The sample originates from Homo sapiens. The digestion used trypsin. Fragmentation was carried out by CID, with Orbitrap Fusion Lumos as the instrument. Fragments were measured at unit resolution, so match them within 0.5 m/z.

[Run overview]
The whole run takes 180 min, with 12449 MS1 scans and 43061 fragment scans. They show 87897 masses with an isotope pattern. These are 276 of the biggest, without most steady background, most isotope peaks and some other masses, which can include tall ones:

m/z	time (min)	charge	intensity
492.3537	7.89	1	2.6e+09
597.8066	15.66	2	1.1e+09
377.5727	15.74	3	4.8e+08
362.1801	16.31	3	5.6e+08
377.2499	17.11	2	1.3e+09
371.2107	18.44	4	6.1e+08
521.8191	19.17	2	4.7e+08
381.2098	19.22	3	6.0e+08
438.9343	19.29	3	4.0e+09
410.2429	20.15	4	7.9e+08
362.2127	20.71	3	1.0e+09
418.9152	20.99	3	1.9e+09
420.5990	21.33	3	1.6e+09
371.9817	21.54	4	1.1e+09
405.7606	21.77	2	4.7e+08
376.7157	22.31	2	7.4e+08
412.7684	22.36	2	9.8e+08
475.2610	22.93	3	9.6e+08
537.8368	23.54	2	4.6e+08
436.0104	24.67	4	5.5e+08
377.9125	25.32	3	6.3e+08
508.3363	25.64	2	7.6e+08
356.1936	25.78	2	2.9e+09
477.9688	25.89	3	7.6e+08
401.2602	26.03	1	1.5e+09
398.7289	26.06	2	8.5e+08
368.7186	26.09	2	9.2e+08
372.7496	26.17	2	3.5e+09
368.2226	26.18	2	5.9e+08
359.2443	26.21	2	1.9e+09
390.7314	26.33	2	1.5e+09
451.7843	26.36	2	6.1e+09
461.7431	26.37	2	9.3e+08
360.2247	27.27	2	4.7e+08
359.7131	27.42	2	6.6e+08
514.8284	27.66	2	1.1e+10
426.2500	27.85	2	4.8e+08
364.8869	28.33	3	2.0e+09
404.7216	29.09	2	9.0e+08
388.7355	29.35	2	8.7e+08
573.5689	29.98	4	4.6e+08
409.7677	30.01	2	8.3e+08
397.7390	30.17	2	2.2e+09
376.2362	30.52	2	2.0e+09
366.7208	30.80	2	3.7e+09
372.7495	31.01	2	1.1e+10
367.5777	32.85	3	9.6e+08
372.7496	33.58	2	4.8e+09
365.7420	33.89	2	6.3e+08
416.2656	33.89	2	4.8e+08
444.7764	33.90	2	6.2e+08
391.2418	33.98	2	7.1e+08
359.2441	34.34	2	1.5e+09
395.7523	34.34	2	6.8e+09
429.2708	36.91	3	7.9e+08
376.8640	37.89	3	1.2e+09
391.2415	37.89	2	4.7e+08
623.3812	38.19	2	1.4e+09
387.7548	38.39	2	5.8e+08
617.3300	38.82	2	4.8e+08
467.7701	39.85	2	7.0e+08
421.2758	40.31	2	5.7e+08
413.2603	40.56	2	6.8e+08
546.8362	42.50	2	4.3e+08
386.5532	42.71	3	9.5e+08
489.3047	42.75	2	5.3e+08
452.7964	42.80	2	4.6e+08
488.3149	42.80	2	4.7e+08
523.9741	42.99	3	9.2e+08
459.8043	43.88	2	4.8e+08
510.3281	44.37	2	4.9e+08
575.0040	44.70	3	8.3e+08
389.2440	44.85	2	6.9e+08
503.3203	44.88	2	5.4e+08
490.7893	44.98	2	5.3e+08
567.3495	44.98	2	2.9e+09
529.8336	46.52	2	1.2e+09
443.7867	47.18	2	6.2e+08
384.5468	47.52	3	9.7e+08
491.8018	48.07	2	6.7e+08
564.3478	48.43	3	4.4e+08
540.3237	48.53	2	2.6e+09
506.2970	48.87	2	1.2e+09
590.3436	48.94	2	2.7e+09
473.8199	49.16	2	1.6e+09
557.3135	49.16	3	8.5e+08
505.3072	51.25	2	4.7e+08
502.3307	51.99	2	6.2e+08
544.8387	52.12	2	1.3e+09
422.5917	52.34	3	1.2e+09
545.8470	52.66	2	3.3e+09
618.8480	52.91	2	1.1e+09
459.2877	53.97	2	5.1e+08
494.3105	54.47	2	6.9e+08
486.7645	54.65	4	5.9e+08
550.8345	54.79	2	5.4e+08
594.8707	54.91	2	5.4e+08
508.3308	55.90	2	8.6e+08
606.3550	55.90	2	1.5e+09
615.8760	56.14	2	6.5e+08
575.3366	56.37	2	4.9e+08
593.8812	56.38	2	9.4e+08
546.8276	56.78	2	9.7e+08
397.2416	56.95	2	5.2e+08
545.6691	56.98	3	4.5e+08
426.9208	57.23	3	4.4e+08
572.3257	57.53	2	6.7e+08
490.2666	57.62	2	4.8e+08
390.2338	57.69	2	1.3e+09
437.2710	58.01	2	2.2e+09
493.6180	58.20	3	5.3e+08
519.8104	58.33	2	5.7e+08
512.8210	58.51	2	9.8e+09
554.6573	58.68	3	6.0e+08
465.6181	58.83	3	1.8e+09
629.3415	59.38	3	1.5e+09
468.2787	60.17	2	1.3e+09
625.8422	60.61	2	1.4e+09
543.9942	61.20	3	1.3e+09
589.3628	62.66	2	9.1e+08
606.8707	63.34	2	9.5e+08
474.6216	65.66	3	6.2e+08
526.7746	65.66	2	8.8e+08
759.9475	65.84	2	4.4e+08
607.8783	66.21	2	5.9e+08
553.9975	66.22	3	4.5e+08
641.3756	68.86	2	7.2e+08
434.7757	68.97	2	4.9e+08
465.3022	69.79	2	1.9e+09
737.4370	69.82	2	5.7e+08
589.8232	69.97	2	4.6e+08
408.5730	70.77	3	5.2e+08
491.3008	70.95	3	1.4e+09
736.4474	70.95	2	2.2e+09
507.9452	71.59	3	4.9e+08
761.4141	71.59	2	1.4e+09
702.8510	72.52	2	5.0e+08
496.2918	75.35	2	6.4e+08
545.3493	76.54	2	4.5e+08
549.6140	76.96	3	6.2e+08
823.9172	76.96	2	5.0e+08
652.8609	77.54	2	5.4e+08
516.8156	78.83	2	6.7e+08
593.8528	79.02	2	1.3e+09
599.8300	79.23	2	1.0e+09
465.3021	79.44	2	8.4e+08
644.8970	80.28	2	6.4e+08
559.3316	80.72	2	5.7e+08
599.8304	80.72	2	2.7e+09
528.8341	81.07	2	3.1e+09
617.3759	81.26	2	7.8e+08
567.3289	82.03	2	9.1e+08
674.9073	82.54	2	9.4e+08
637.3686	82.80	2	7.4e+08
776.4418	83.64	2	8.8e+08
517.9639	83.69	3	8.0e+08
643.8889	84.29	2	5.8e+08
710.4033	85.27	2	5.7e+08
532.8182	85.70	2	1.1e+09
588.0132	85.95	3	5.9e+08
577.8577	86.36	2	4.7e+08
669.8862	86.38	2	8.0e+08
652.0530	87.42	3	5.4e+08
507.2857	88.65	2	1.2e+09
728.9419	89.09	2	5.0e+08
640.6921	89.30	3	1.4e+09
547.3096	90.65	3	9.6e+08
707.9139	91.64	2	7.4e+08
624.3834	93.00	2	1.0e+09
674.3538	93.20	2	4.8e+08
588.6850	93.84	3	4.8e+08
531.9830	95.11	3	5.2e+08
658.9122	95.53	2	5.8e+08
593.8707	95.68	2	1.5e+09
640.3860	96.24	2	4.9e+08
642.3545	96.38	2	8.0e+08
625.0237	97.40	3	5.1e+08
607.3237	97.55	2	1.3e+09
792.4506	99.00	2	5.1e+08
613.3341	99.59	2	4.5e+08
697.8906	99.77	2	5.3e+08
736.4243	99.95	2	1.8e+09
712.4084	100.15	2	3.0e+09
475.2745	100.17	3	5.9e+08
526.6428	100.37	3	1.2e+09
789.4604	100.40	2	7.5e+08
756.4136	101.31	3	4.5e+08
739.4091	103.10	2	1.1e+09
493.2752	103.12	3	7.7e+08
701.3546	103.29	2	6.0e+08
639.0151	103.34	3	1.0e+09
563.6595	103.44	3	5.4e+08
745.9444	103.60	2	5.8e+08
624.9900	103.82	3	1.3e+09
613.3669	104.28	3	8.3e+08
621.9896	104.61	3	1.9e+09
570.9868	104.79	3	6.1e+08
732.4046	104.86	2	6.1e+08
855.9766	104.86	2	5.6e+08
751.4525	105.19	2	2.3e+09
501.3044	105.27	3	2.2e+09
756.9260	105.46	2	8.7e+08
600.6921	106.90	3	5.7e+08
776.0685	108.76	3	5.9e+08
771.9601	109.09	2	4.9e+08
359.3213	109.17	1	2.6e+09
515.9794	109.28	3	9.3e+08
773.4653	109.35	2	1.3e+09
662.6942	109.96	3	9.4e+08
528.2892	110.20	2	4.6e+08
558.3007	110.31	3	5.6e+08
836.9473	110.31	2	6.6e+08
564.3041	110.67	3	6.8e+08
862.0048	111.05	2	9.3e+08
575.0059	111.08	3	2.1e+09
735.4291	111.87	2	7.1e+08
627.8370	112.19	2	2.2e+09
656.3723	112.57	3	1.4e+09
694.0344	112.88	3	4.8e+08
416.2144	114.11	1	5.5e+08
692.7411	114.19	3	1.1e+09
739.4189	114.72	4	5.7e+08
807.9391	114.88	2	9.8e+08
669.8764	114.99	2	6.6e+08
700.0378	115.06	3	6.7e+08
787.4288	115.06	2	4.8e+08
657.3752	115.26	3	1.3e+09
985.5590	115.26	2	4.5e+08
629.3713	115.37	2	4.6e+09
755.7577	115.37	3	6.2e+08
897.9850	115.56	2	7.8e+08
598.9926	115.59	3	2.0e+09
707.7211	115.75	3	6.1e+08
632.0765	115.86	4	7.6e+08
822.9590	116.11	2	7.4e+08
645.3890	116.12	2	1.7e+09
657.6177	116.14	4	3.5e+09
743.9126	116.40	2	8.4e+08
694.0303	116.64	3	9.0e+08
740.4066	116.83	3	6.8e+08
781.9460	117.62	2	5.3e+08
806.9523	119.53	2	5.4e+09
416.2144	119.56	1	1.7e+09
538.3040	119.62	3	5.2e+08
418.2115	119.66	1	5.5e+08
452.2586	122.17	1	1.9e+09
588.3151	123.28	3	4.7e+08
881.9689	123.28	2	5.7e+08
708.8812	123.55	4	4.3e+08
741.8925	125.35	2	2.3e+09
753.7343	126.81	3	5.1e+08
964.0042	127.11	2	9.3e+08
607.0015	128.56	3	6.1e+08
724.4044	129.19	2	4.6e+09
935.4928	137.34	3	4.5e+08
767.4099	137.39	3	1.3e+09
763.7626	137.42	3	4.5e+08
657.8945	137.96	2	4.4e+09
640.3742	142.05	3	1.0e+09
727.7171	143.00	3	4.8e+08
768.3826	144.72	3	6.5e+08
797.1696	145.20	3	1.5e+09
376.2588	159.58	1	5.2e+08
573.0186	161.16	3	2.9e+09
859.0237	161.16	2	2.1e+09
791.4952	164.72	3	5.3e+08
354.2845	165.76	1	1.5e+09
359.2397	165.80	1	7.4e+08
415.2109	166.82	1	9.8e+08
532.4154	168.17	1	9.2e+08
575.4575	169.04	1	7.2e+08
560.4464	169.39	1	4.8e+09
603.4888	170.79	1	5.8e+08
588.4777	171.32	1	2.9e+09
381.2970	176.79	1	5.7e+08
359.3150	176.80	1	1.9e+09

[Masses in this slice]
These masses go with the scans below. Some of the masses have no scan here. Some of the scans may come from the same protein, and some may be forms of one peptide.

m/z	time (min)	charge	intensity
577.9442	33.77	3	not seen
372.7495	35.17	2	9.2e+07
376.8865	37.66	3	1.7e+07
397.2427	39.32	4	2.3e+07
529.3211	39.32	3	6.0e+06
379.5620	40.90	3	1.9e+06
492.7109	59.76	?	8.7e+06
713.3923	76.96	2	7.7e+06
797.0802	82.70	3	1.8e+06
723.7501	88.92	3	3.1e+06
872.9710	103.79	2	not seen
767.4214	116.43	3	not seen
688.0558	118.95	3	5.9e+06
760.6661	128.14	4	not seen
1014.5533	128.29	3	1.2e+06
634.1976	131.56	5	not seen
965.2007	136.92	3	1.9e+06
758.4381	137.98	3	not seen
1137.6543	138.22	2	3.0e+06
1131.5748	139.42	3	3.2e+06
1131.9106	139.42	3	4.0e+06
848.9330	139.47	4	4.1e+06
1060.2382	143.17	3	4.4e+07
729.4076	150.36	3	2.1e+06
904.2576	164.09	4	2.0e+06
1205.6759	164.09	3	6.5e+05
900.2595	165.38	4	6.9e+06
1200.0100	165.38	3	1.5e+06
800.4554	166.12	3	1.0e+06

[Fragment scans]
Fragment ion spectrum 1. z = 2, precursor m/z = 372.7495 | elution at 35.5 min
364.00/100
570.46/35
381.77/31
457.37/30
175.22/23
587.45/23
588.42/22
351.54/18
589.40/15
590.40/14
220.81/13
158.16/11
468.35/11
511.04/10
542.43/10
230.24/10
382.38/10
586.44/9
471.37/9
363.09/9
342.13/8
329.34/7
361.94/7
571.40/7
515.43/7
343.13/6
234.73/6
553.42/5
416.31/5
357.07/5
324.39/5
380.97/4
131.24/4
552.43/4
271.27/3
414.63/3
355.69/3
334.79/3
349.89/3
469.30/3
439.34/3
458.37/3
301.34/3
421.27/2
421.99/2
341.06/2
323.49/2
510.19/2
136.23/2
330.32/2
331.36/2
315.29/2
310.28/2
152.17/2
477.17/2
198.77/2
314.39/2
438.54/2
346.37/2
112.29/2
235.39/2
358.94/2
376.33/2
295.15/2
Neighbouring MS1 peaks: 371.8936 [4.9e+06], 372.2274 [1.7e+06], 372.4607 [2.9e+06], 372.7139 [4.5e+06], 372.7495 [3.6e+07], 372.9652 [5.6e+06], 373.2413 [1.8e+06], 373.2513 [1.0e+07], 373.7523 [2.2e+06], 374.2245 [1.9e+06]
Proposed peptide: no reliable match

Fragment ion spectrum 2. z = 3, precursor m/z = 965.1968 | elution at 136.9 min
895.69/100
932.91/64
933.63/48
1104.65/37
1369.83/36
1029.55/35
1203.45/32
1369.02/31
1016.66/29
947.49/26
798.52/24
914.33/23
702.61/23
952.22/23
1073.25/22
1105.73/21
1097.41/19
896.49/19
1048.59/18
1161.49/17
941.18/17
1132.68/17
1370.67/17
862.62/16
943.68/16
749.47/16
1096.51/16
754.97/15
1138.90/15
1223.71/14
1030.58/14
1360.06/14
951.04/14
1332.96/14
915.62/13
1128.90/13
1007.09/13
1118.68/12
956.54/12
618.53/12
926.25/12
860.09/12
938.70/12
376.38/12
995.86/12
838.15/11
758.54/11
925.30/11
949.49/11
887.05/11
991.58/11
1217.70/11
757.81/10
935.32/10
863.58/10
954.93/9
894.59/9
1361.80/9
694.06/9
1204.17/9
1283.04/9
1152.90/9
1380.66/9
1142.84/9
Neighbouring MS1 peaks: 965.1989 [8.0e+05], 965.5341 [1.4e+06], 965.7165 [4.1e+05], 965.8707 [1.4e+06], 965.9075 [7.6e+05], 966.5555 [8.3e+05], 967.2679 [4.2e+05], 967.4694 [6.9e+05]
Proposed peptide: (+229.16)-TELEVLDK(+229.16)QC(+57.02)DLEIMEIK(+229.16) (0.99)
Labelled peaks:
| m/z | ion |
|---|---|
| 376.38 | y1 +K(+229.16) |
| 618.53 | y3 +EI |
| 749.47 | y4 +M |
| 862.62 | y5 +I |
| 991.58 | y6 +E |
| 1104.65 | y7 +L |
| 932.91 | y11 2+ |
| 1096.51 | y14 2+ +VLD |
| 1161.49 | y15 2+ +E |
| 1217.70 | y16 2+ +L |
| 1029.55 | b7 |
| 694.06 | b8 2+ +K(+229.16) |
| 757.81 | b9 2+ +Q |
| 838.15 | b10 2+ +C(+57.02) |
| 895.69 | b11 2+ +D |
| 952.22 | b12 2+ +L |
| 1016.66 | b13 2+ +E |
| 1073.25 | b14 2+ +I |
| 1138.90 | b15 2+ +M |
| 1203.45 | b16 2+ +E |
| 1369.83 | b8-NH3 |
| 863.58 | y5 13C |
| 1030.58 | b7 13C |
| 1105.73 | y7 13C |
| 1370.67 | b8-NH3 13C |

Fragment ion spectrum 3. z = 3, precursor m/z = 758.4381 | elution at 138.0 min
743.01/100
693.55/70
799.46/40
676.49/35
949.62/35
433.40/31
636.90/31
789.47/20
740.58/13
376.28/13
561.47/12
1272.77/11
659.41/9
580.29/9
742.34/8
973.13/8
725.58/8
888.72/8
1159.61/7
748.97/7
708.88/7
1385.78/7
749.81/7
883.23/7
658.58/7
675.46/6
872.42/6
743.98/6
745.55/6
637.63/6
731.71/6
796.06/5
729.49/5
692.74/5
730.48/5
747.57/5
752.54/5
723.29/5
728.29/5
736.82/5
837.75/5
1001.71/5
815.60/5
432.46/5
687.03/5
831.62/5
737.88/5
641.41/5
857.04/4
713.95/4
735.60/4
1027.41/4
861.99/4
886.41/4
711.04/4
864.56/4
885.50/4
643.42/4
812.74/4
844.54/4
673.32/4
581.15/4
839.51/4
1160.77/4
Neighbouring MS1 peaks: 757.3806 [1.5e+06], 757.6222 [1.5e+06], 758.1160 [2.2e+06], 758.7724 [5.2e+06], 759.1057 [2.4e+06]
Proposed peptide: (+229.16)-LSTVVDADEIIVLDQGK(+229.16) (0.99)
Labelled peaks:
| m/z | ion |
|---|---|
| 376.28 | y1 +K(+229.16) |
| 433.40 | y2 +G |
| 561.47 | y3 +Q |
| 676.49 | y4 +D |
| 789.47 | y5 +L |
| 888.72 | y6 +V |
| 1001.71 | y7 +I |
| 729.49 | b5 |
| 844.54 | b6 +D |
| 1159.61 | b9 +ADE |
| 580.29 | b9 2+ |
| 1272.77 | b10 +I |
| 636.90 | b10 2+ |
| 1385.78 | b11 +I |
| 693.55 | b11 2+ |
| 743.01 | b12 2+ +V |
| 799.46 | b13 2+ +L |
| 857.04 | b14 2+ +D |
| 949.62 | b16 2+ +QG |
| 659.41 | y4-NH3 |
| 1160.77 | b9 13C |

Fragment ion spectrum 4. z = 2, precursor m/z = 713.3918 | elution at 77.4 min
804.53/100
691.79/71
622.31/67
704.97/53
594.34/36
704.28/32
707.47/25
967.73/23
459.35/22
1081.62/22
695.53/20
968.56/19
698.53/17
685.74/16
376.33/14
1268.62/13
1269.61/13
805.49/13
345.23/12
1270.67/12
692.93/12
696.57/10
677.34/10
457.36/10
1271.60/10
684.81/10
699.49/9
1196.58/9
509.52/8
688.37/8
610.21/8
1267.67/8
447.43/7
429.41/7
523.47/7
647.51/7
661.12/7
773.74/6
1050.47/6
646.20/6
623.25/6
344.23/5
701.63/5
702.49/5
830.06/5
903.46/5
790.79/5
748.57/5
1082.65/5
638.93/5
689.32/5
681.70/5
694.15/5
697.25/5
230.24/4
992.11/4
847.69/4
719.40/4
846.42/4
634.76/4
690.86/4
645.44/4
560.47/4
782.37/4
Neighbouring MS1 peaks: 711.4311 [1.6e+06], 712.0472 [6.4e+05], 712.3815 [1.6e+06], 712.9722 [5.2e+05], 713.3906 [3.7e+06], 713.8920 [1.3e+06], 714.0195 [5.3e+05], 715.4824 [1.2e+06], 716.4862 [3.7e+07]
Proposed peptide: (+229.16)-DNYPPSFK(+229.16) (0.99)
Labelled peaks:
| m/z | ion |
|---|---|
| 376.33 | y1 +K(+229.16) |
| 523.47 | y2 +F |
| 707.47 | y4 +PS |
| 804.53 | y5 +P |
| 967.73 | y6 +Y |
| 1081.62 | y7 +N |
| 345.23 | b1 +(+229.16)-D |
| 459.35 | b2 +N |
| 622.31 | b3 +Y |
| 719.40 | b4 +P |
| 903.46 | b6 +PS |
| 1050.47 | b7 +F |
| 594.34 | a3 |
| 704.28 | precursor-H2O 2+ |
| 623.25 | b3 13C |
| 805.49 | y5 13C |
| 1082.65 | y7 13C |

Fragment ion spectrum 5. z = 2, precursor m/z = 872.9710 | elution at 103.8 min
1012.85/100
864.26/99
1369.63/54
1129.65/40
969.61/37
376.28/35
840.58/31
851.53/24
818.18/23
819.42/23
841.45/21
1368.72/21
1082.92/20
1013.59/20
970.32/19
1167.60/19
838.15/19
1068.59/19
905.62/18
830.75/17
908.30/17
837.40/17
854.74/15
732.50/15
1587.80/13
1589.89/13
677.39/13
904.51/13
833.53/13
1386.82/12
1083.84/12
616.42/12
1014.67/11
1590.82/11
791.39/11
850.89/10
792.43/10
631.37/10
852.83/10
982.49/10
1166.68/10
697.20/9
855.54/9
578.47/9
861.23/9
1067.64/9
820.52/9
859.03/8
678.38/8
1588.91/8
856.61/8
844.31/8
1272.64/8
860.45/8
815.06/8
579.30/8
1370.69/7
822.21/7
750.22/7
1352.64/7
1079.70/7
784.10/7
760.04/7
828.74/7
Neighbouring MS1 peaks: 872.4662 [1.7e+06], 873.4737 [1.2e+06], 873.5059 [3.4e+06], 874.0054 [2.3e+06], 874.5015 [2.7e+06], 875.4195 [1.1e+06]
Proposed peptide: (+229.16)-EN(+0.98)GFNIYVSDK(+229.16) (0.80); else (+229.16)-ENGFNIYVSDK(+229.16) selected as M+1 (0.10)
Deamidation and a 13C precursor both add about 1 Da.
Labelled peaks for the leading candidate:
| m/z | ion |
|---|---|
| 376.28 | y1 +K(+229.16) |
| 578.47 | y3 +SD |
| 677.39 | y4 +V |
| 840.58 | y5 +Y |
| 1067.64 | y7 +NI |
| 1386.82 | y10 +N(+0.98)GF |
| 678.38 | b4 |
| 792.43 | b5 +N |
| 905.62 | b6 +I |
| 1068.59 | b7 +Y |
| 1167.60 | b8 +V |
| 1369.63 | b10 +SD |
| 1368.72 | y10-H2O |
| 1352.64 | b10-NH3 |
| 864.26 | precursor-H2O 2+ |
| 841.45 | y5 13C |
| 1370.69 | b10 13C |

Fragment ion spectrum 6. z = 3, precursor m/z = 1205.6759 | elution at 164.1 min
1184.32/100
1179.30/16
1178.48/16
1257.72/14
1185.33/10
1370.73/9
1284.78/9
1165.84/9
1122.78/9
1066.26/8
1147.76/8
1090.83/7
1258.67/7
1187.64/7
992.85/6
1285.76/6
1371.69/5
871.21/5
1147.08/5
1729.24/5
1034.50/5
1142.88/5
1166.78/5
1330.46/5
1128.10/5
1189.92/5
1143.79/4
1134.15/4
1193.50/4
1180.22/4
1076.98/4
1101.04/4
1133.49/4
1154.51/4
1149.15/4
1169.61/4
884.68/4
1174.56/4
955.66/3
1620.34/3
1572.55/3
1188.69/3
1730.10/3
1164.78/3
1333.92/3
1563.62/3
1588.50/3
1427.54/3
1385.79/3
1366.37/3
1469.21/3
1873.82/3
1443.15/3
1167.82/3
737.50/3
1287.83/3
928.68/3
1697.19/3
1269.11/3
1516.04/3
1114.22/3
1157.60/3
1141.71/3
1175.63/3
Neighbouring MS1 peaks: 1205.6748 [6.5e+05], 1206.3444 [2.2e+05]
Proposed peptide: (+229.16)-IQLINNMLDK(+229.16)VNEM(+15.99)IIGGGMAFTFLK(+229.16) selected as M+1 (0.98)
Labelled peaks:
| m/z | ion |
|---|---|
| 737.50 | y4 |
| 884.68 | y5 +F |
| 955.66 | y6 +A |
| 1257.72 | y10 |
| 1370.73 | y11 +I |
| 1165.84 | y17 2+ |
| 1516.04 | y23 2+ |
| 1572.55 | y24 2+ +L |
| 1169.61 | b8 |
| 1284.78 | b9 +D |
| 1066.26 | b14 2+ |
| 1122.78 | b15 2+ +I |
| 1179.30 | b16 2+ +I |
| 1330.46 | b20 2+ |
| 1258.67 | y10 13C |
| 1285.76 | b9 13C |
| 1371.69 | y11 13C |

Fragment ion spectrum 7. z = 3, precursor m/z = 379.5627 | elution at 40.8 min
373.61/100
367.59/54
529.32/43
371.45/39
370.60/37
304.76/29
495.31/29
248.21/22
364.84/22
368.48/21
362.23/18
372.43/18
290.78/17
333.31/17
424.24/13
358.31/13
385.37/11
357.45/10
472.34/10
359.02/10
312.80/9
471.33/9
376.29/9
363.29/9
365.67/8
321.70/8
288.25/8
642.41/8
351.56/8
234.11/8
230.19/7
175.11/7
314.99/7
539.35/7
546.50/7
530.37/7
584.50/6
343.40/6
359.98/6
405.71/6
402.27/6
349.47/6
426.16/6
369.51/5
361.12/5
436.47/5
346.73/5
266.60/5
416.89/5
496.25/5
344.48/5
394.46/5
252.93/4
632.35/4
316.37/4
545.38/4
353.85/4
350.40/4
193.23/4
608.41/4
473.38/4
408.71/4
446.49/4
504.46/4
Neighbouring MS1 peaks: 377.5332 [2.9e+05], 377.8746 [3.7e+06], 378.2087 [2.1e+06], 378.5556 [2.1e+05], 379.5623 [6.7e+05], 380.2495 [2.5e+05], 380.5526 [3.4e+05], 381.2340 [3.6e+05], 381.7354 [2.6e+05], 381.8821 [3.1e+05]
Proposed peptide: (+229.16)-HGALGSPLR (0.95)
Labelled peaks:
| m/z | ion |
|---|---|
| 175.11 | y1 +R |
| 288.25 | y2 +L |
| 385.37 | y3 +P |
| 472.34 | y4 +S |
| 529.32 | y5 +G |
| 642.41 | y6 +L |
| 321.70 | y6 2+ |
| 357.45 | y7 2+ +A |
| 424.24 | b2 +(+229.16)-HG |
| 495.31 | b3 +A |
| 248.21 | b3 2+ |
| 608.41 | b4 +L |
| 304.76 | b4 2+ |
| 333.31 | b5 2+ +G |
| 373.61 | precursor-H2O 3+ |
| 496.25 | b3 13C |
| 530.37 | y5 13C |

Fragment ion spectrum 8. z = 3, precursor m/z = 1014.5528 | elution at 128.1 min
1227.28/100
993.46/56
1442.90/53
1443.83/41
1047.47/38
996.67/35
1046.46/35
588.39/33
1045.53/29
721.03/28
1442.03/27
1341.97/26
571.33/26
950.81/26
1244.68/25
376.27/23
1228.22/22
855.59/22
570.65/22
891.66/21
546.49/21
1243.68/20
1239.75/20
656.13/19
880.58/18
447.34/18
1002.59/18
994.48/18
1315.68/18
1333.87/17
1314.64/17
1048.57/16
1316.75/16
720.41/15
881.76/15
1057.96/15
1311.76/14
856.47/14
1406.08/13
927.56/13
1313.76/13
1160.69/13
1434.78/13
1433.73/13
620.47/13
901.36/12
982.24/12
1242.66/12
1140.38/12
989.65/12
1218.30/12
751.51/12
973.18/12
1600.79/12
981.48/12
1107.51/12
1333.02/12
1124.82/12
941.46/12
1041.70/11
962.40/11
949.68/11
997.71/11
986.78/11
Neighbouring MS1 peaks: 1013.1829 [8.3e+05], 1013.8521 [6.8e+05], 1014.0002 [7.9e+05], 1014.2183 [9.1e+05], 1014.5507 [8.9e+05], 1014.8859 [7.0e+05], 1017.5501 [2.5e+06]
Proposed peptide: (+229.16)-ETQPGGQNVVFVDEGEMIFK(+229.16)K(+229.16) selected as M+2 (0.99)
Labelled peaks:
| m/z | ion |
|---|---|
| 376.27 | y1 +K(+229.16) |
| 880.58 | y3 +FK(+229.16) |
| 993.46 | y4 +I |
| 1124.82 | y5 +M |
| 656.13 | y7 2+ +GE |
| 720.41 | y8 2+ +E |
| 901.36 | y11 2+ +FVD |
| 950.81 | y12 2+ +V |
| 588.39 | b3 +(+229.16)-ETQ |
| 927.56 | b7 |
| 1041.70 | b8 +N |
| 1239.75 | b10 +VV |
| 620.47 | b10 2+ |
| 1600.79 | b13 +FVD |
| 571.33 | b3-NH3 |
| 949.68 | b16-H2O 2+ |
| 994.48 | y4 13C |

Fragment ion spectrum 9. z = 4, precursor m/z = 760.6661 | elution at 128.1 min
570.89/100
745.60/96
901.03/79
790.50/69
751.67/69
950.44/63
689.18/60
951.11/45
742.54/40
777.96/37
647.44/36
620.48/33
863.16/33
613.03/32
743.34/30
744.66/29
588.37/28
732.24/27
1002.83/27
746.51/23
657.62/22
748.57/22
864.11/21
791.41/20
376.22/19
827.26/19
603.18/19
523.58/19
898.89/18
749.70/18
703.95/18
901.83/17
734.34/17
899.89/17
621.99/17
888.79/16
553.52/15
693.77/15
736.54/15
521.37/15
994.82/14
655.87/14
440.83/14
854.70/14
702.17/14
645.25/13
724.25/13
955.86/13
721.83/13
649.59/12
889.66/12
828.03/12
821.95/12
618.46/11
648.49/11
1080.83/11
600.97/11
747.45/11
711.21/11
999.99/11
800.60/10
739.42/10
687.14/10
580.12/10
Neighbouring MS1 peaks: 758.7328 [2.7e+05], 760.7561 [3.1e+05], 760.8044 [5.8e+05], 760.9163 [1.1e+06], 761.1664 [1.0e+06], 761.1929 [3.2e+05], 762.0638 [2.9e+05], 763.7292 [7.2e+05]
Proposed peptide: (+229.16)-ETQPGGQNVVFVDEGEMIFK(+229.16)K(+229.16) (0.99)
Labelled peaks:
| m/z | ion |
|---|---|
| 376.22 | y1 +K(+229.16) |
| 777.96 | y9 2+ |
| 901.03 | y11 2+ +FV |
| 950.44 | y12 2+ +V |
| 588.37 | b3 +(+229.16)-ETQ |
| 742.54 | b5 +PG |
| 620.48 | b10 2+ |
| 1080.83 | b18 2+ |

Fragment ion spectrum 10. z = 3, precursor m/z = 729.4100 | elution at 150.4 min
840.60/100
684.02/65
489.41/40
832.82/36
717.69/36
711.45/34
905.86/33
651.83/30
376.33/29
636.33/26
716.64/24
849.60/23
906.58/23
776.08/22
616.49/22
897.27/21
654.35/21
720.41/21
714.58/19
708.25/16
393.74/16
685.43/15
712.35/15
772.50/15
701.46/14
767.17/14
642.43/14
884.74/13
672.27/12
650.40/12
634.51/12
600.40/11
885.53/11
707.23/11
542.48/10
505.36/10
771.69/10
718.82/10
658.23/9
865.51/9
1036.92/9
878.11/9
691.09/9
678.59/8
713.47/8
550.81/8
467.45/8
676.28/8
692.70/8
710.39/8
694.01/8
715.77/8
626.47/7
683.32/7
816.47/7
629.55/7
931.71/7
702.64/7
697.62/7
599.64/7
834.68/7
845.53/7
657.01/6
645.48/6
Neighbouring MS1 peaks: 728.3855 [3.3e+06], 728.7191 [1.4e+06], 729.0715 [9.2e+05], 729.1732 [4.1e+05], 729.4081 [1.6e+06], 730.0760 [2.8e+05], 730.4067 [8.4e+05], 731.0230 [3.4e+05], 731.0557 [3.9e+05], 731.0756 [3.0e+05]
Proposed peptide: (+229.16)-VNEMIIGGGMAFTFLK(+229.16) (0.90)
Labelled peaks:
| m/z | ion |
|---|---|
| 376.33 | y1 +K(+229.16) |
| 489.41 | y2 +L |
| 636.33 | y3 +F |
| 884.74 | y5 +FT |
| 629.55 | y10 2+ |
| 816.47 | b5 |
| 550.81 | b9 2+ |
| 616.49 | b10 2+ +M |
| 651.83 | b11 2+ +A |
| 776.08 | b13 2+ +FT |
| 849.60 | b14 2+ +F |
| 905.86 | b15 2+ +L |
| 685.43 | b4-H2O |
| 716.64 | b12-H2O 2+ |
| 840.60 | b14-H2O 2+ |

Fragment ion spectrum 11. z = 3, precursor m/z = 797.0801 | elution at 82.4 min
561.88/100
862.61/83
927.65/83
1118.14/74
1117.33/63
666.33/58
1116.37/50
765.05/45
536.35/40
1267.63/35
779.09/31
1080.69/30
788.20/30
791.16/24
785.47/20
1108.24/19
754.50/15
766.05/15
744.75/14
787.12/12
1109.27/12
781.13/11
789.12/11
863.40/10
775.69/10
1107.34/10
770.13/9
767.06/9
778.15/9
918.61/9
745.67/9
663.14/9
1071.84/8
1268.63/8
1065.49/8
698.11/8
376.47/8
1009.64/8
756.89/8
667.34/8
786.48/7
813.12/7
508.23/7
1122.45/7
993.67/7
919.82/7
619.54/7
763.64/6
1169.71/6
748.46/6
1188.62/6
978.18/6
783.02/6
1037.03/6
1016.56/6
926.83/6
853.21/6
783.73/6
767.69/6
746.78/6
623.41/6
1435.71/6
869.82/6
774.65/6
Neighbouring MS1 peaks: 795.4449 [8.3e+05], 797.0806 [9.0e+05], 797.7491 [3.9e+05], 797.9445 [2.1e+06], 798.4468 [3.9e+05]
Proposed peptide: (+229.16)-SSFDGASLASDK(+229.16)NDC(+57.02)K(+229.16) (0.99)
Labelled peaks:
| m/z | ion |
|---|---|
| 536.35 | y2 +C(+57.02)K(+229.16) |
| 765.05 | y4 +ND |
| 1122.45 | y5 +K(+229.16) |
| 561.88 | y5 2+ |
| 619.54 | y6 2+ +D |
| 862.61 | y12 2+ |
| 993.67 | y14 2+ +FD |
| 1037.03 | y15 2+ +S |
| 666.33 | b4 |
| 1065.49 | b9 |
| 1267.63 | b11 +SD |
| 813.12 | b12 2+ +K(+229.16) |
| 927.65 | b14 2+ +ND |
| 748.46 | y4-NH3 |
| 918.61 | b14-H2O 2+ |
| 663.14 | y7 2+ or y14 3+ |
| 791.16 | precursor-H2O 3+ |
| 667.34 | b4 13C |
| 766.05 | y4 13C |
| 1268.63 | b11 13C |

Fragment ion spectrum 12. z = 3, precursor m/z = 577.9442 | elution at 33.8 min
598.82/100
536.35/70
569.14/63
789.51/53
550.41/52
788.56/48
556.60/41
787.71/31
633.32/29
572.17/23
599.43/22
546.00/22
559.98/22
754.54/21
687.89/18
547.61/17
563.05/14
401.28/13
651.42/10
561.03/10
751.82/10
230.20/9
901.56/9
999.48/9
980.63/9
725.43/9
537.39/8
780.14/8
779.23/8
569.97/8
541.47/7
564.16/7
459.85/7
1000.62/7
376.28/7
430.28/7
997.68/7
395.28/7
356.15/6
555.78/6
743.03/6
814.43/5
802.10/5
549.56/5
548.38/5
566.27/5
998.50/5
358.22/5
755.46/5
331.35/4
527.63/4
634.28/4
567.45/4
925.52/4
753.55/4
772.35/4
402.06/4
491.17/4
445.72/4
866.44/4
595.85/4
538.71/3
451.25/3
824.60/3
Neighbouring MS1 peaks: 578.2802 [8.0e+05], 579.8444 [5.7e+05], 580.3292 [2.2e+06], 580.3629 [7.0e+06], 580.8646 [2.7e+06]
Proposed peptide: (+229.16)-QC(+57.02)DREYDC(+57.02)K(+229.16) (0.99)
Labelled peaks:
| m/z | ion |
|---|---|
| 376.28 | y1 +K(+229.16) |
| 536.35 | y2 +C(+57.02) |
| 651.42 | y3 +D |
| 814.43 | y4 +Y |
| 550.41 | y6 2+ +RE |
| 687.89 | y8 2+ +C(+57.02)D |
| 633.32 | b3 +(+229.16)-QC(+57.02)D |
| 789.51 | b4 +R |
| 395.28 | b4 2+ |
| 459.85 | b5 2+ +E |
| 598.82 | b7 2+ +YD |
| 572.17 | precursor-H2O 3+ |
| 537.39 | y2 13C |
| 634.28 | b3 13C |

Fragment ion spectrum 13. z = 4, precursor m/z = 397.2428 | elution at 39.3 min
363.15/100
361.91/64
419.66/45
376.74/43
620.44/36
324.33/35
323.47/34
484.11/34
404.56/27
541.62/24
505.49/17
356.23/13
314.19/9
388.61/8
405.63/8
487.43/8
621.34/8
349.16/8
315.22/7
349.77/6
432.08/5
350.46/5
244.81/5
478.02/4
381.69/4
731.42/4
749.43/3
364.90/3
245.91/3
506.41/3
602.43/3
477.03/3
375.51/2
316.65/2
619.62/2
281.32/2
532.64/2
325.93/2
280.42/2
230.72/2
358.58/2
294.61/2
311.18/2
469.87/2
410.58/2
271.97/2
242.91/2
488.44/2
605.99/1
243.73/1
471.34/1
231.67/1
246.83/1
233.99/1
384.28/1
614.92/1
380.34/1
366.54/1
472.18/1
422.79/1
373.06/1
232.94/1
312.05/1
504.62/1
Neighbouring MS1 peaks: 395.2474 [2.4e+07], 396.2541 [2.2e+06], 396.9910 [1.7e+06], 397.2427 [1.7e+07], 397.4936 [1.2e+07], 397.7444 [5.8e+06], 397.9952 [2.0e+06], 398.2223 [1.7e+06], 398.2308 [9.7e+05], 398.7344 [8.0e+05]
Proposed peptide: (+229.16)-K(+229.16)HIEDEK(+229.16) (0.99)
Labelled peaks:
| m/z | ion |
|---|---|
| 505.49 | y2 +EK(+229.16) |
| 620.44 | y3 +D |
| 749.43 | y4 +E |
| 375.51 | y4 2+ |
| 432.08 | y5 2+ +I |
| 363.15 | b2 2+ +(+229.16)-K(+229.16)H |
| 419.66 | b3 2+ +I |
| 484.11 | b4 2+ +E |
| 541.62 | b5 2+ +D |
| 404.56 | b6 3+ +E |
| 487.43 | y2-H2O |
| 602.43 | y3-H2O |
| 488.44 | y2-H2O 13C |
| 506.41 | y2 13C |
| 621.34 | y3 13C |

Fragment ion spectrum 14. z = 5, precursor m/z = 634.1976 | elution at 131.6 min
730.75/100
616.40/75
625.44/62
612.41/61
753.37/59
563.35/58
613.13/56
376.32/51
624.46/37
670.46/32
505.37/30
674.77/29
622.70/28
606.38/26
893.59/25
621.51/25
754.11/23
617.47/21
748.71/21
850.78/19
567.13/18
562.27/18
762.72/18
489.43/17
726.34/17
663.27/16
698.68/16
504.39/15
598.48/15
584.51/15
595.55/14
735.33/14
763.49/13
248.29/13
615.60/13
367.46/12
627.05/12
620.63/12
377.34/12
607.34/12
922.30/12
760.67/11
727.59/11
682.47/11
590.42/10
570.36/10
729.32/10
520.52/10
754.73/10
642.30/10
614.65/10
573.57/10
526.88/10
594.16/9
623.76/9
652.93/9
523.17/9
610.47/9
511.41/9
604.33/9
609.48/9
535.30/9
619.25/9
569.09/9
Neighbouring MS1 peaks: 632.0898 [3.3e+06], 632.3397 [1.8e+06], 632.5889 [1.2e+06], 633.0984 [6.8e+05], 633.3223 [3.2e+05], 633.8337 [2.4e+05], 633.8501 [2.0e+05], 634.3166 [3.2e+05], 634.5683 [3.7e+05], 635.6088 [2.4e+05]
Proposed peptide: (+229.16)-SLPVQGLSETVGILHK(+229.16)VK(+229.16)SQK(+229.16) selected as M+2 (0.55); else other (0.45)
Labelled peaks:
| m/z | ion |
|---|---|
| 376.32 | y1 +K(+229.16) |
| 504.39 | y2 +Q |
| 621.51 | b10 2+ |
| 612.41 | b10-H2O 2+ |
| 377.34 | y1 13C |

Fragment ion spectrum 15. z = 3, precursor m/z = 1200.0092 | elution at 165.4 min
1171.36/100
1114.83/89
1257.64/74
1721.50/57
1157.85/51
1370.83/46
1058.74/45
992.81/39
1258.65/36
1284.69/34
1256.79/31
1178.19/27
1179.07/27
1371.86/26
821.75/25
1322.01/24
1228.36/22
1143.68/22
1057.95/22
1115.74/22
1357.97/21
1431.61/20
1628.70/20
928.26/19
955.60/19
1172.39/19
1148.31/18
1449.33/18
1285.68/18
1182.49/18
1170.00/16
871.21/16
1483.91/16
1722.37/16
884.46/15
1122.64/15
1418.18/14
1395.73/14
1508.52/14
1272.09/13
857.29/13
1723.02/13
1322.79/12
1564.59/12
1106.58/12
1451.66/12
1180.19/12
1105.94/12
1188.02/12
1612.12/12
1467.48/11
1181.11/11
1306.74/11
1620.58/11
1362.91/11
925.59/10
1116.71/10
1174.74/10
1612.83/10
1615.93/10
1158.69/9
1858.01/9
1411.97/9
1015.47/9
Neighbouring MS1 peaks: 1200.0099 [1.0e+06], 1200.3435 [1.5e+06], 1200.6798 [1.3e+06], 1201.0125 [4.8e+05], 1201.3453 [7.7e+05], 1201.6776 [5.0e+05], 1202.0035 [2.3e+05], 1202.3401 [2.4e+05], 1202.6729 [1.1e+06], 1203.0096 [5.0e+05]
Relative to scan 10, this peptide measures about 1411.80 Da heavier. Recurring here: scan 10's y5. Shifted by that mass, divided by the ion's charge: scan 10's b9 2+ to 1256.79 (b19 2+ here), b11 2+ to 1357.97 (b21 2+ here), b15 2+ to 1612.12 (b25 2+ here).
Proposed peptide: (+229.16)-IQLINNMLDK(+229.16)VNEMIIGGGMAFTFLK(+229.16) (0.99)
Labelled peaks:
| m/z | ion |
|---|---|
| 884.46 | y5 |
| 955.60 | y6 +A |
| 1143.68 | y8 +GM |
| 1257.64 | y10 +GG |
| 1370.83 | y11 +I |
| 1483.91 | y12 +I |
| 1858.01 | y15 +NEM |
| 1157.85 | y17 2+ +K(+229.16)V |
| 1564.59 | y24 2+ |
| 1628.70 | y25 2+ +Q |
| 925.59 | b6 |
| 1284.69 | b9 +MLD |
| 821.75 | b10 2+ +K(+229.16) |
| 871.21 | b11 2+ +V |
| 928.26 | b12 2+ +N |
| 992.81 | b13 2+ +E |
| 1057.95 | b14 2+ +M |
| 1114.83 | b15 2+ +I |
| 1171.36 | b16 2+ +I |
| 1228.36 | b18 2+ +GG |
| 1256.79 | b19 2+ +G |
| 1357.97 | b21 2+ +MA |
| 1431.61 | b22 2+ +F |
| 1612.12 | b25 2+ +TFL |
| 1723.02 | b11-H2O |
| 1258.65 | y10 13C |
| 1285.68 | b9 13C |
| 1371.86 | y11 13C |

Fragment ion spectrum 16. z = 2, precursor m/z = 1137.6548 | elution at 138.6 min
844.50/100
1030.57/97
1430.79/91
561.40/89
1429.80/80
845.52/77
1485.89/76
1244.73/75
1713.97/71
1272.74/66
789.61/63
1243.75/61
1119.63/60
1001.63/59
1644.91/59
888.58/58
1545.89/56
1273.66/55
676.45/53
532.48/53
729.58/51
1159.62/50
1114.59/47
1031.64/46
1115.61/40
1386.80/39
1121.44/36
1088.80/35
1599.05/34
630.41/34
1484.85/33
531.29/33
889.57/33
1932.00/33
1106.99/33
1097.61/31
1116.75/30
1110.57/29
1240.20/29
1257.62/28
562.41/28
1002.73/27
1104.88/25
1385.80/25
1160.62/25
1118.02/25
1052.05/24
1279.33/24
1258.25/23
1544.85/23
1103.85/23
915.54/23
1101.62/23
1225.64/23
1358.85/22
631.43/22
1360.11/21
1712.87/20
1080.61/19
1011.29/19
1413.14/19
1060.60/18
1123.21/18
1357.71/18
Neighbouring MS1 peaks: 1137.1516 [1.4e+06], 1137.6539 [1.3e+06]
Proposed peptide: (+229.16)-LSTVVDADEIIVLDQGK(+229.16) selected as M+1 (0.99)
Labelled peaks:
| m/z | ion |
|---|---|
| 561.40 | y3 +QGK(+229.16) |
| 676.45 | y4 +D |
| 789.61 | y5 +L |
| 888.58 | y6 +V |
| 1001.63 | y7 +I |
| 1114.59 | y8 +I |
| 1243.75 | y9 +E |
| 1358.85 | y10 +D |
| 1429.80 | y11 +A |
| 1544.85 | y12 +D |
| 531.29 | b3 +(+229.16)-LST |
| 630.41 | b4 +V |
| 729.58 | b5 +V |
| 844.50 | b6 +D |
| 915.54 | b7 +A |
| 1030.57 | b8 +D |
| 1159.62 | b9 +E |
| 1272.74 | b10 +I |
| 1385.80 | b11 +I |
| 1484.85 | b12 +V |
| 1712.87 | b14 +LD |
| 562.41 | y3 13C |
| 889.57 | y6 13C |
| 1002.73 | y7 13C |
| 1031.64 | b8 13C |
| 1115.61 | y8 13C |
| 1160.62 | b9 13C |
| 1273.66 | b10 13C |

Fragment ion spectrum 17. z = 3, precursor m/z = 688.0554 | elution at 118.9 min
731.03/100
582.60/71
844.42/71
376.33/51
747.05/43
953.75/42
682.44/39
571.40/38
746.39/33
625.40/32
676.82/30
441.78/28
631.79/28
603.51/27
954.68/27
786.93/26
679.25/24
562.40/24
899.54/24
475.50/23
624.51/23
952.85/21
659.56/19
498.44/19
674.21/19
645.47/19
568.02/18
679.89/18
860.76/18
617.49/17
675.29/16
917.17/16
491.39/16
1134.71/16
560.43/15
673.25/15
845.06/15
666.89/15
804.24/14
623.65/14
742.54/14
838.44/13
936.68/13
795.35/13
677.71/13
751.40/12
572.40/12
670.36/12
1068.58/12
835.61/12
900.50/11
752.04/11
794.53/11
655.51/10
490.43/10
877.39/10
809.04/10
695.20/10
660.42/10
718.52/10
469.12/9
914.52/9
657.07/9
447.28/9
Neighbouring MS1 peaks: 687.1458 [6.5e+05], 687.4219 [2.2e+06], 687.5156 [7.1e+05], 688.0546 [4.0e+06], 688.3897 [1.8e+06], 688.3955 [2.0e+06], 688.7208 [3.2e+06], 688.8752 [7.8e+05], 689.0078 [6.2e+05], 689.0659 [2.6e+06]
Proposed peptide: (+229.16)-SPAGLQVLNDYLADK(+229.16) (0.80); else other (0.20)
Labelled peaks:
| m/z | ion |
|---|---|
| 376.33 | y1 +K(+229.16) |
| 491.39 | y2 +D |
| 562.40 | y3 +A |
| 838.44 | y5 +YL |
| 953.75 | y6 +D |
| 655.51 | b5 |
| 441.78 | b7 2+ +QV |
| 498.44 | b8 2+ +L |
| 844.42 | b14 2+ |
| 682.44 | precursor-H2O 3+ |
| 954.68 | y6 13C |

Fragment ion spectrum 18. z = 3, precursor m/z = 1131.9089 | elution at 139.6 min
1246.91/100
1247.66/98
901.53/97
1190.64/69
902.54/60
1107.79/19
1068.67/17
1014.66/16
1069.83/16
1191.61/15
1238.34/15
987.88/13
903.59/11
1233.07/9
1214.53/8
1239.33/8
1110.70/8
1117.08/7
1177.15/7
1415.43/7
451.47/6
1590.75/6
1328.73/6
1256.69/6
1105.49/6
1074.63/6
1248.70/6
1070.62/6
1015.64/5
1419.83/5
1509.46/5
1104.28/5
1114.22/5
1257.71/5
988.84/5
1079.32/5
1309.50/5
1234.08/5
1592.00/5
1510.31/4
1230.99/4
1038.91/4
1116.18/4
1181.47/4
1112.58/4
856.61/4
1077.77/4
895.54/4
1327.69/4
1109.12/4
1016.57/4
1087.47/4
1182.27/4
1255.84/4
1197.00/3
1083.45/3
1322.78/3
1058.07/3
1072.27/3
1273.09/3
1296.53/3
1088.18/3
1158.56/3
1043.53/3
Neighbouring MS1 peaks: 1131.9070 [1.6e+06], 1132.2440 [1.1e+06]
Proposed peptide: (+229.16)-EGQHDVFGDISFLQ(+0.98)GNYELLPGNQEK(+229.16) (0.40); else (+229.16)-EGQHDVFGDISFLQGNYELLPGNQEK(+229.16) selected as M+1 (0.15); else (+229.16)-EGQ(+0.98)HDVFGDISFLQGNYELLPGNQEK(+229.16) (0.10); else (+229.16)-EGQHDVFGDISFLQGN(+0.98)YELLPGNQEK(+229.16) (0.10); else other (0.25)
Labelled peaks for the leading candidate:
| m/z | ion |
|---|---|
| 901.53 | y6 |
| 1014.66 | y7 +L |
| 1256.69 | y9 +EL |
| 1419.83 | y10 +Y |
| 1590.75 | y12 +GN |
| 895.54 | b6 |
| 1214.53 | b9 +FGD |
| 1327.69 | b10 +I |
| 1190.64 | b19 2+ |
| 1246.91 | b20 2+ +L |
| 1110.70 | y8-NH3 |
| 1238.34 | b20-H2O 2+ |
| 1015.64 | y7 13C |
| 1257.71 | y9 13C |

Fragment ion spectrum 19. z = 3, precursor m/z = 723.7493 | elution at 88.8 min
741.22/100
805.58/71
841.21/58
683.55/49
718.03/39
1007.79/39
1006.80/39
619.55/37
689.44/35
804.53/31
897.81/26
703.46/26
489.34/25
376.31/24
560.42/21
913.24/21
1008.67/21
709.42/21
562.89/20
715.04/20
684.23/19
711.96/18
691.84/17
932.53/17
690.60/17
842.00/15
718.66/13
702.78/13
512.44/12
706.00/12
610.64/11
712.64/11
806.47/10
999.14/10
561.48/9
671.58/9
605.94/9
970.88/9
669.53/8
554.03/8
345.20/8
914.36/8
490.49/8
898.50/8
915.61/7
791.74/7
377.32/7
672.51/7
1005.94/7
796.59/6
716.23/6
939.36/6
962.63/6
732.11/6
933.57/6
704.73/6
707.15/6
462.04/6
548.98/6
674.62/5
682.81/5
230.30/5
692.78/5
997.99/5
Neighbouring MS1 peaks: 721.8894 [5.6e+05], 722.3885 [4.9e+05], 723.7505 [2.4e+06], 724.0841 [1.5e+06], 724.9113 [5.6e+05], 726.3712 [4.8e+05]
Proposed peptide: (+229.16)-DK(+229.16)GYTTLQDEAIK(+229.16) (0.99)
Labelled peaks:
| m/z | ion |
|---|---|
| 376.31 | y1 +K(+229.16) |
| 489.34 | y2 +I |
| 560.42 | y3 +A |
| 689.44 | y4 +E |
| 804.53 | y5 +D |
| 932.53 | y6 +Q |
| 706.00 | y10 2+ |
| 913.24 | y12 2+ +K(+229.16)G |
| 345.20 | b1 +(+229.16)-D |
| 512.44 | b5 2+ |
| 562.89 | b6 2+ +T |
| 619.55 | b7 2+ +L |
| 683.55 | b8 2+ +Q |
| 741.22 | b9 2+ +D |
| 805.58 | b10 2+ +E |
| 841.21 | b11 2+ +A |
| 897.81 | b12 2+ +I |
| 554.03 | b6-H2O 2+ |
| 796.59 | b10-H2O 2+ |
| 718.03 | precursor-H2O 3+ |
| 377.32 | y1 13C |
| 490.49 | y2 13C |
| 561.48 | y3 13C |
| 690.60 | y4 13C |
| 933.57 | y6 13C |

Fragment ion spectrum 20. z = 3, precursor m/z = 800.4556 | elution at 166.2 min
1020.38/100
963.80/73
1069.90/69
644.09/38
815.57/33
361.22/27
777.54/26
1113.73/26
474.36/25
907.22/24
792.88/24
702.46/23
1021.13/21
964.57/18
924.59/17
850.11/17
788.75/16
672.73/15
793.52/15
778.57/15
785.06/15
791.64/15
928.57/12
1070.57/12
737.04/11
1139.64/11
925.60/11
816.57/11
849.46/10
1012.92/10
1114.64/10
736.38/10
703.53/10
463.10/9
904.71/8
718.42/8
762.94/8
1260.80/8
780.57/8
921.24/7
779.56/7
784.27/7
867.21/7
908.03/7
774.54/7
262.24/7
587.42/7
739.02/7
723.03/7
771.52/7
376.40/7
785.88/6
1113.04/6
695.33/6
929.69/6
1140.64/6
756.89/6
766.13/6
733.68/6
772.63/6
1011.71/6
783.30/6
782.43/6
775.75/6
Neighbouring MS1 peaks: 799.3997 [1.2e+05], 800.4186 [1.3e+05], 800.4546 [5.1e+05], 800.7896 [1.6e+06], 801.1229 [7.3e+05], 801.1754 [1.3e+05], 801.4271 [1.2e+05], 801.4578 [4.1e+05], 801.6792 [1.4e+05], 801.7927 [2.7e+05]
Proposed peptide: (+229.16)-SLYAIFSQFGQILDILVSR (0.99)
Labelled peaks:
| m/z | ion |
|---|---|
| 262.24 | y2 +SR |
| 361.22 | y3 +V |
| 474.36 | y4 +L |
| 587.42 | y5 +I |
| 702.46 | y6 +D |
| 815.57 | y7 +L |
| 928.57 | y8 +I |
| 1113.73 | y10 +GQ |
| 1260.80 | y11 +F |
| 777.54 | b5 |
| 924.59 | b6 +F |
| 1011.71 | b7 +S |
| 1139.64 | b8 +Q |
| 644.09 | b9 2+ +F |
| 672.73 | b10 2+ +G |
| 736.38 | b11 2+ +Q |
| 792.88 | b12 2+ +I |
| 849.46 | b13 2+ +L |
| 907.22 | b14 2+ +D |
| 963.80 | b15 2+ +I |
| 1020.38 | b16 2+ +L |
| 1069.90 | b17 2+ +V |
| 703.53 | y6 13C |
| 778.57 | b5 13C |
| 816.57 | y7 13C |
| 925.60 | b6 13C |
| 929.69 | y8 13C |
| 1114.64 | y10 13C |
| 1140.64 | b8 13C |

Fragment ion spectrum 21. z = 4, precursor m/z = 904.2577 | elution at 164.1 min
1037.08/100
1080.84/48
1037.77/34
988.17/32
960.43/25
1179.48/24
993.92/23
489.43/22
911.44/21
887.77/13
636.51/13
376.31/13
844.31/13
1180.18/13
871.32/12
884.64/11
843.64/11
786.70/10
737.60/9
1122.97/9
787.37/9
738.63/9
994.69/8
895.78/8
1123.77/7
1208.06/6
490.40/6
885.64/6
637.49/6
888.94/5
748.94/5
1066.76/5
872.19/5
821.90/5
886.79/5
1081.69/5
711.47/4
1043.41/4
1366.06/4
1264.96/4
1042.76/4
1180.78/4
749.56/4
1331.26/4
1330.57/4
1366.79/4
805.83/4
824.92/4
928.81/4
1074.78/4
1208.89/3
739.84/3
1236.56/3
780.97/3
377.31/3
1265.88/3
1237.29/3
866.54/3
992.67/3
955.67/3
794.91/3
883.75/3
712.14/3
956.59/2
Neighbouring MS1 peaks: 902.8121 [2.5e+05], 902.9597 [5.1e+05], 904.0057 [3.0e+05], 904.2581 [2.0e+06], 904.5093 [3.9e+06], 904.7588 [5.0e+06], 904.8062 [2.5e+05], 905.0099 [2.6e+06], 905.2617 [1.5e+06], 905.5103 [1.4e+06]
Compared with scan 15, the neutral mass is about 16.00 Da heavier. Recurring here: that scan's b11 2+, b13 2+, y5 and y6. Moved by the same mass, divided by the ion's charge: that scan's b15 2+ to 1122.97, b16 2+ to 1179.48, b19 2+ to 1264.96, b21 2+ to 1366.06.
Proposed peptide: (+229.16)-IQLINNMLDK(+229.16)VNEM(+15.99)IIGGGMAFTFLK(+229.16) (0.80); else (+229.16)-IQLINNMLDK(+229.16)VNEMIIGGGM(+15.99)AFTFLK(+229.16) (0.10); else (+229.16)-IQLINNM(+15.99)LDK(+229.16)VNEMIIGGGMAFTFLK(+229.16) (0.05)
Localization is not certain.
Labelled peaks for the leading candidate:
| m/z | ion |
|---|---|
| 376.31 | y1 +K(+229.16) |
| 489.43 | y2 +L |
| 636.51 | y3 +F |
| 737.60 | y4 +T |
| 884.64 | y5 +F |
| 955.67 | y6 +A |
| 871.32 | b11 2+ |
| 992.67 | b13 2+ +NE |
| 1122.97 | b15 2+ +M(+15.99)I |
| 1179.48 | b16 2+ +I |
| 1264.96 | b19 2+ +GGG |
| 1366.06 | b21 2+ +MA |
| 866.54 | y5-H2O |
| 377.31 | y1 13C |
| 490.40 | y2 13C |
| 637.49 | y3 13C |
| 885.64 | y5 13C |

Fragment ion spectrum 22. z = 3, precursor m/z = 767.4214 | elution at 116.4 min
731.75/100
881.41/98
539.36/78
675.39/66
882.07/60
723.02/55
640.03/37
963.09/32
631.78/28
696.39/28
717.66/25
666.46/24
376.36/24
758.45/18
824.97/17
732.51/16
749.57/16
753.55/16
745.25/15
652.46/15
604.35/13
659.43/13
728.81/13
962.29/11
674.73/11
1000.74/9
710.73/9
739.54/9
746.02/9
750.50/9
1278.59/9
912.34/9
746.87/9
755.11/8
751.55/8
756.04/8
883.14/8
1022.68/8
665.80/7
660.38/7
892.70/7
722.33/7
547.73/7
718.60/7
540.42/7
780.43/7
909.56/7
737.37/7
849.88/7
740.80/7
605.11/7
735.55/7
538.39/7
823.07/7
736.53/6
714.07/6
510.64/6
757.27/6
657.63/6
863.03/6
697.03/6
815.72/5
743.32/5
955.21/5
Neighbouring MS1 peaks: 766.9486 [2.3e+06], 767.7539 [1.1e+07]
Proposed peptide: (+229.16)-ETYNTQQLALEQLYK(+229.16) (0.99)
Labelled peaks:
| m/z | ion |
|---|---|
| 376.36 | y1 +K(+229.16) |
| 539.36 | y2 +Y |
| 652.46 | y3 +L |
| 780.43 | y4 +Q |
| 909.56 | y5 +E |
| 1022.68 | y6 +L |
| 731.75 | y10 2+ |
| 737.37 | b4 |
| 1278.59 | b9 |
| 640.03 | b9 2+ |
| 696.39 | b10 2+ +L |
| 824.97 | b12 2+ +EQ |
| 881.41 | b13 2+ +L |
| 963.09 | b14 2+ +Y |
| 723.02 | y10-H2O 2+ |
| 604.35 | b8 2+ or y8 2+ |
| 540.42 | y2 13C |

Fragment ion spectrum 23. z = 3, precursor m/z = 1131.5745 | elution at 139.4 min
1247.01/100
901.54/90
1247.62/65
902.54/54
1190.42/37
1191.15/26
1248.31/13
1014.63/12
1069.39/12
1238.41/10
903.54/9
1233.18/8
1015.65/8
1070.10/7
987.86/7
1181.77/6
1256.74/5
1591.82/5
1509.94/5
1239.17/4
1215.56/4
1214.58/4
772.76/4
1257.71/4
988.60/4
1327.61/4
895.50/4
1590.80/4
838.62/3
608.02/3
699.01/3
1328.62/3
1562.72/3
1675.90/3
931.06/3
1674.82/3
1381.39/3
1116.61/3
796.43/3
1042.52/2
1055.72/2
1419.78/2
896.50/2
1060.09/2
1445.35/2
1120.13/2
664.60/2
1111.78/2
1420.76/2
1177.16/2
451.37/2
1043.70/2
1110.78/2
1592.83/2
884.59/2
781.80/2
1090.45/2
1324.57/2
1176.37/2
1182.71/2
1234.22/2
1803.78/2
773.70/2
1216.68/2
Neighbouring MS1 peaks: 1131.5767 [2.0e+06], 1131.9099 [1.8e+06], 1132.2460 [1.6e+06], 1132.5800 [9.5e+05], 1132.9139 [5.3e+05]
Proposed peptide: (+229.16)-EGQHDVFGDISFLQGNYELLPGNQEK(+229.16) (0.90)
Labelled peaks:
| m/z | ion |
|---|---|
| 901.54 | y6 |
| 451.37 | y6 2+ |
| 1014.63 | y7 +L |
| 1256.74 | y9 +EL |
| 1419.78 | y10 +Y |
| 1590.80 | y12 +GN |
| 796.43 | b5 |
| 895.50 | b6 +V |
| 1042.52 | b7 +F |
| 1214.58 | b9 +GD |
| 608.02 | b9 2+ |
| 1327.61 | b10 +I |
| 1674.82 | b13 +SFL |
| 1069.39 | b17 2+ |
| 1190.42 | b19 2+ +EL |
| 1247.01 | b20 2+ +L |
| 1060.09 | b17-H2O 2+ |
| 896.50 | b6 13C |
| 902.54 | y6 13C |
| 1015.65 | y7 13C |
| 1043.70 | b7 13C |
| 1257.71 | y9 13C |
| 1328.62 | b10 13C |
| 1420.76 | y10 13C |
| 1675.90 | b13 13C |

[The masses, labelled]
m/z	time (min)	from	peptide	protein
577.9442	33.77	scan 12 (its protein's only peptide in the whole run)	(+229.16)-QC(+57.02)DREYDC(+57.02)K(+229.16)	LDLR (rests on one peptide)
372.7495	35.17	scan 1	unlabelled	-
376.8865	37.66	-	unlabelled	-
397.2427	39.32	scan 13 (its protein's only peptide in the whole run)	(+229.16)-K(+229.16)HIEDEK(+229.16)	BCKDK (rests on one peptide)
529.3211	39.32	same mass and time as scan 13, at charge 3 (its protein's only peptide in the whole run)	(+229.16)-K(+229.16)HIEDEK(+229.16)	BCKDK (rests on one peptide)
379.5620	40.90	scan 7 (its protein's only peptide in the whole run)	(+229.16)-HGALGSPLR	GALNT10 (rests on one peptide)
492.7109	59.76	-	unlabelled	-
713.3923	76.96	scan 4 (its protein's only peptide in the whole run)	(+229.16)-DNYPPSFK(+229.16)	FUCA2 (rests on one peptide)
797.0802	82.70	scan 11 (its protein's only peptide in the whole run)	(+229.16)-SSFDGASLASDK(+229.16)NDC(+57.02)K(+229.16)	GRAMD2B (rests on one peptide)
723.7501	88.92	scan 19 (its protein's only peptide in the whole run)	(+229.16)-DK(+229.16)GYTTLQDEAIK(+229.16)	MYO10 (rests on one peptide)
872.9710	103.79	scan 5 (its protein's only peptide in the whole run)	(+229.16)-EN(+0.98)GFNIYVSDK(+229.16) (uncertain)	GALNT10 (rests on one peptide)
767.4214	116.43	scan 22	(+229.16)-ETYNTQQLALEQLYK(+229.16)	ITSN2
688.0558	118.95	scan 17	(+229.16)-SPAGLQVLNDYLADK(+229.16) (uncertain)	EEF1B2, if the peptide is right
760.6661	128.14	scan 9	(+229.16)-ETQPGGQNVVFVDEGEMIFK(+229.16)K(+229.16)	SYTL4
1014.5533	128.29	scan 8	(+229.16)-ETQPGGQNVVFVDEGEMIFK(+229.16)K(+229.16) selected as M+2	SYTL4
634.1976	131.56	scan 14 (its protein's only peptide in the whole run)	(+229.16)-SLPVQGLSETVGILHK(+229.16)VK(+229.16)SQK(+229.16) selected as M+2 (uncertain)	GRAMD2B, if the peptide is right (rests on one peptide)
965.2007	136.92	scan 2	(+229.16)-TELEVLDK(+229.16)QC(+57.02)DLEIMEIK(+229.16)	ITSN2
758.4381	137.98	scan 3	(+229.16)-LSTVVDADEIIVLDQGK(+229.16)	ABCB7
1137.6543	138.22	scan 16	(+229.16)-LSTVVDADEIIVLDQGK(+229.16) selected as M+1	ABCB7
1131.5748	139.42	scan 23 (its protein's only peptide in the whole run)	(+229.16)-EGQHDVFGDISFLQGNYELLPGNQEK(+229.16)	CDC42EP3 (rests on one peptide)
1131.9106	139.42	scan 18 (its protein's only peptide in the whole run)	(+229.16)-EGQHDVFGDISFLQ(+0.98)GNYELLPGNQEK(+229.16) (only a guess)	CDC42EP3, if the peptide is right (rests on one peptide)
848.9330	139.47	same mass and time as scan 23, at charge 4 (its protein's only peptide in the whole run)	(+229.16)-EGQHDVFGDISFLQGNYELLPGNQEK(+229.16)	CDC42EP3 (rests on one peptide)
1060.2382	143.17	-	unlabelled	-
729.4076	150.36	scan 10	(+229.16)-VNEMIIGGGMAFTFLK(+229.16)	PGK1
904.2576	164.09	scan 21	(+229.16)-IQLINNMLDK(+229.16)VNEM(+15.99)IIGGGMAFTFLK(+229.16) (site uncertain)	PGK1
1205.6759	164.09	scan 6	(+229.16)-IQLINNMLDK(+229.16)VNEM(+15.99)IIGGGMAFTFLK(+229.16) selected as M+1	PGK1
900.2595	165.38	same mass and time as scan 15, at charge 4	(+229.16)-IQLINNMLDK(+229.16)VNEMIIGGGMAFTFLK(+229.16)	PGK1
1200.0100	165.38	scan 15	(+229.16)-IQLINNMLDK(+229.16)VNEMIIGGGMAFTFLK(+229.16)	PGK1
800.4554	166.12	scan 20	(+229.16)-SLYAIFSQFGQILDILVSR	SNRPA

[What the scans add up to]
- Scans 2 and 22: 2 peptides of Intersectin-2 (ITSN2, Q9NZM3). These scans cover residues 521-538 and 652-666 of its 1697 residues.
- Scans 5 and 7: 2 peptides of Polypeptide N-acetylgalactosaminyltransferase 10 (GALNT10, Q86SR1). These scans cover residues 110-120 and 476-484 of its 603 residues.
- Scans 6, 10, 15 and 21: 2 peptides of Phosphoglycerate kinase 1 (PGK1, P00558). These scans cover residues 221-246 of its 417 residues.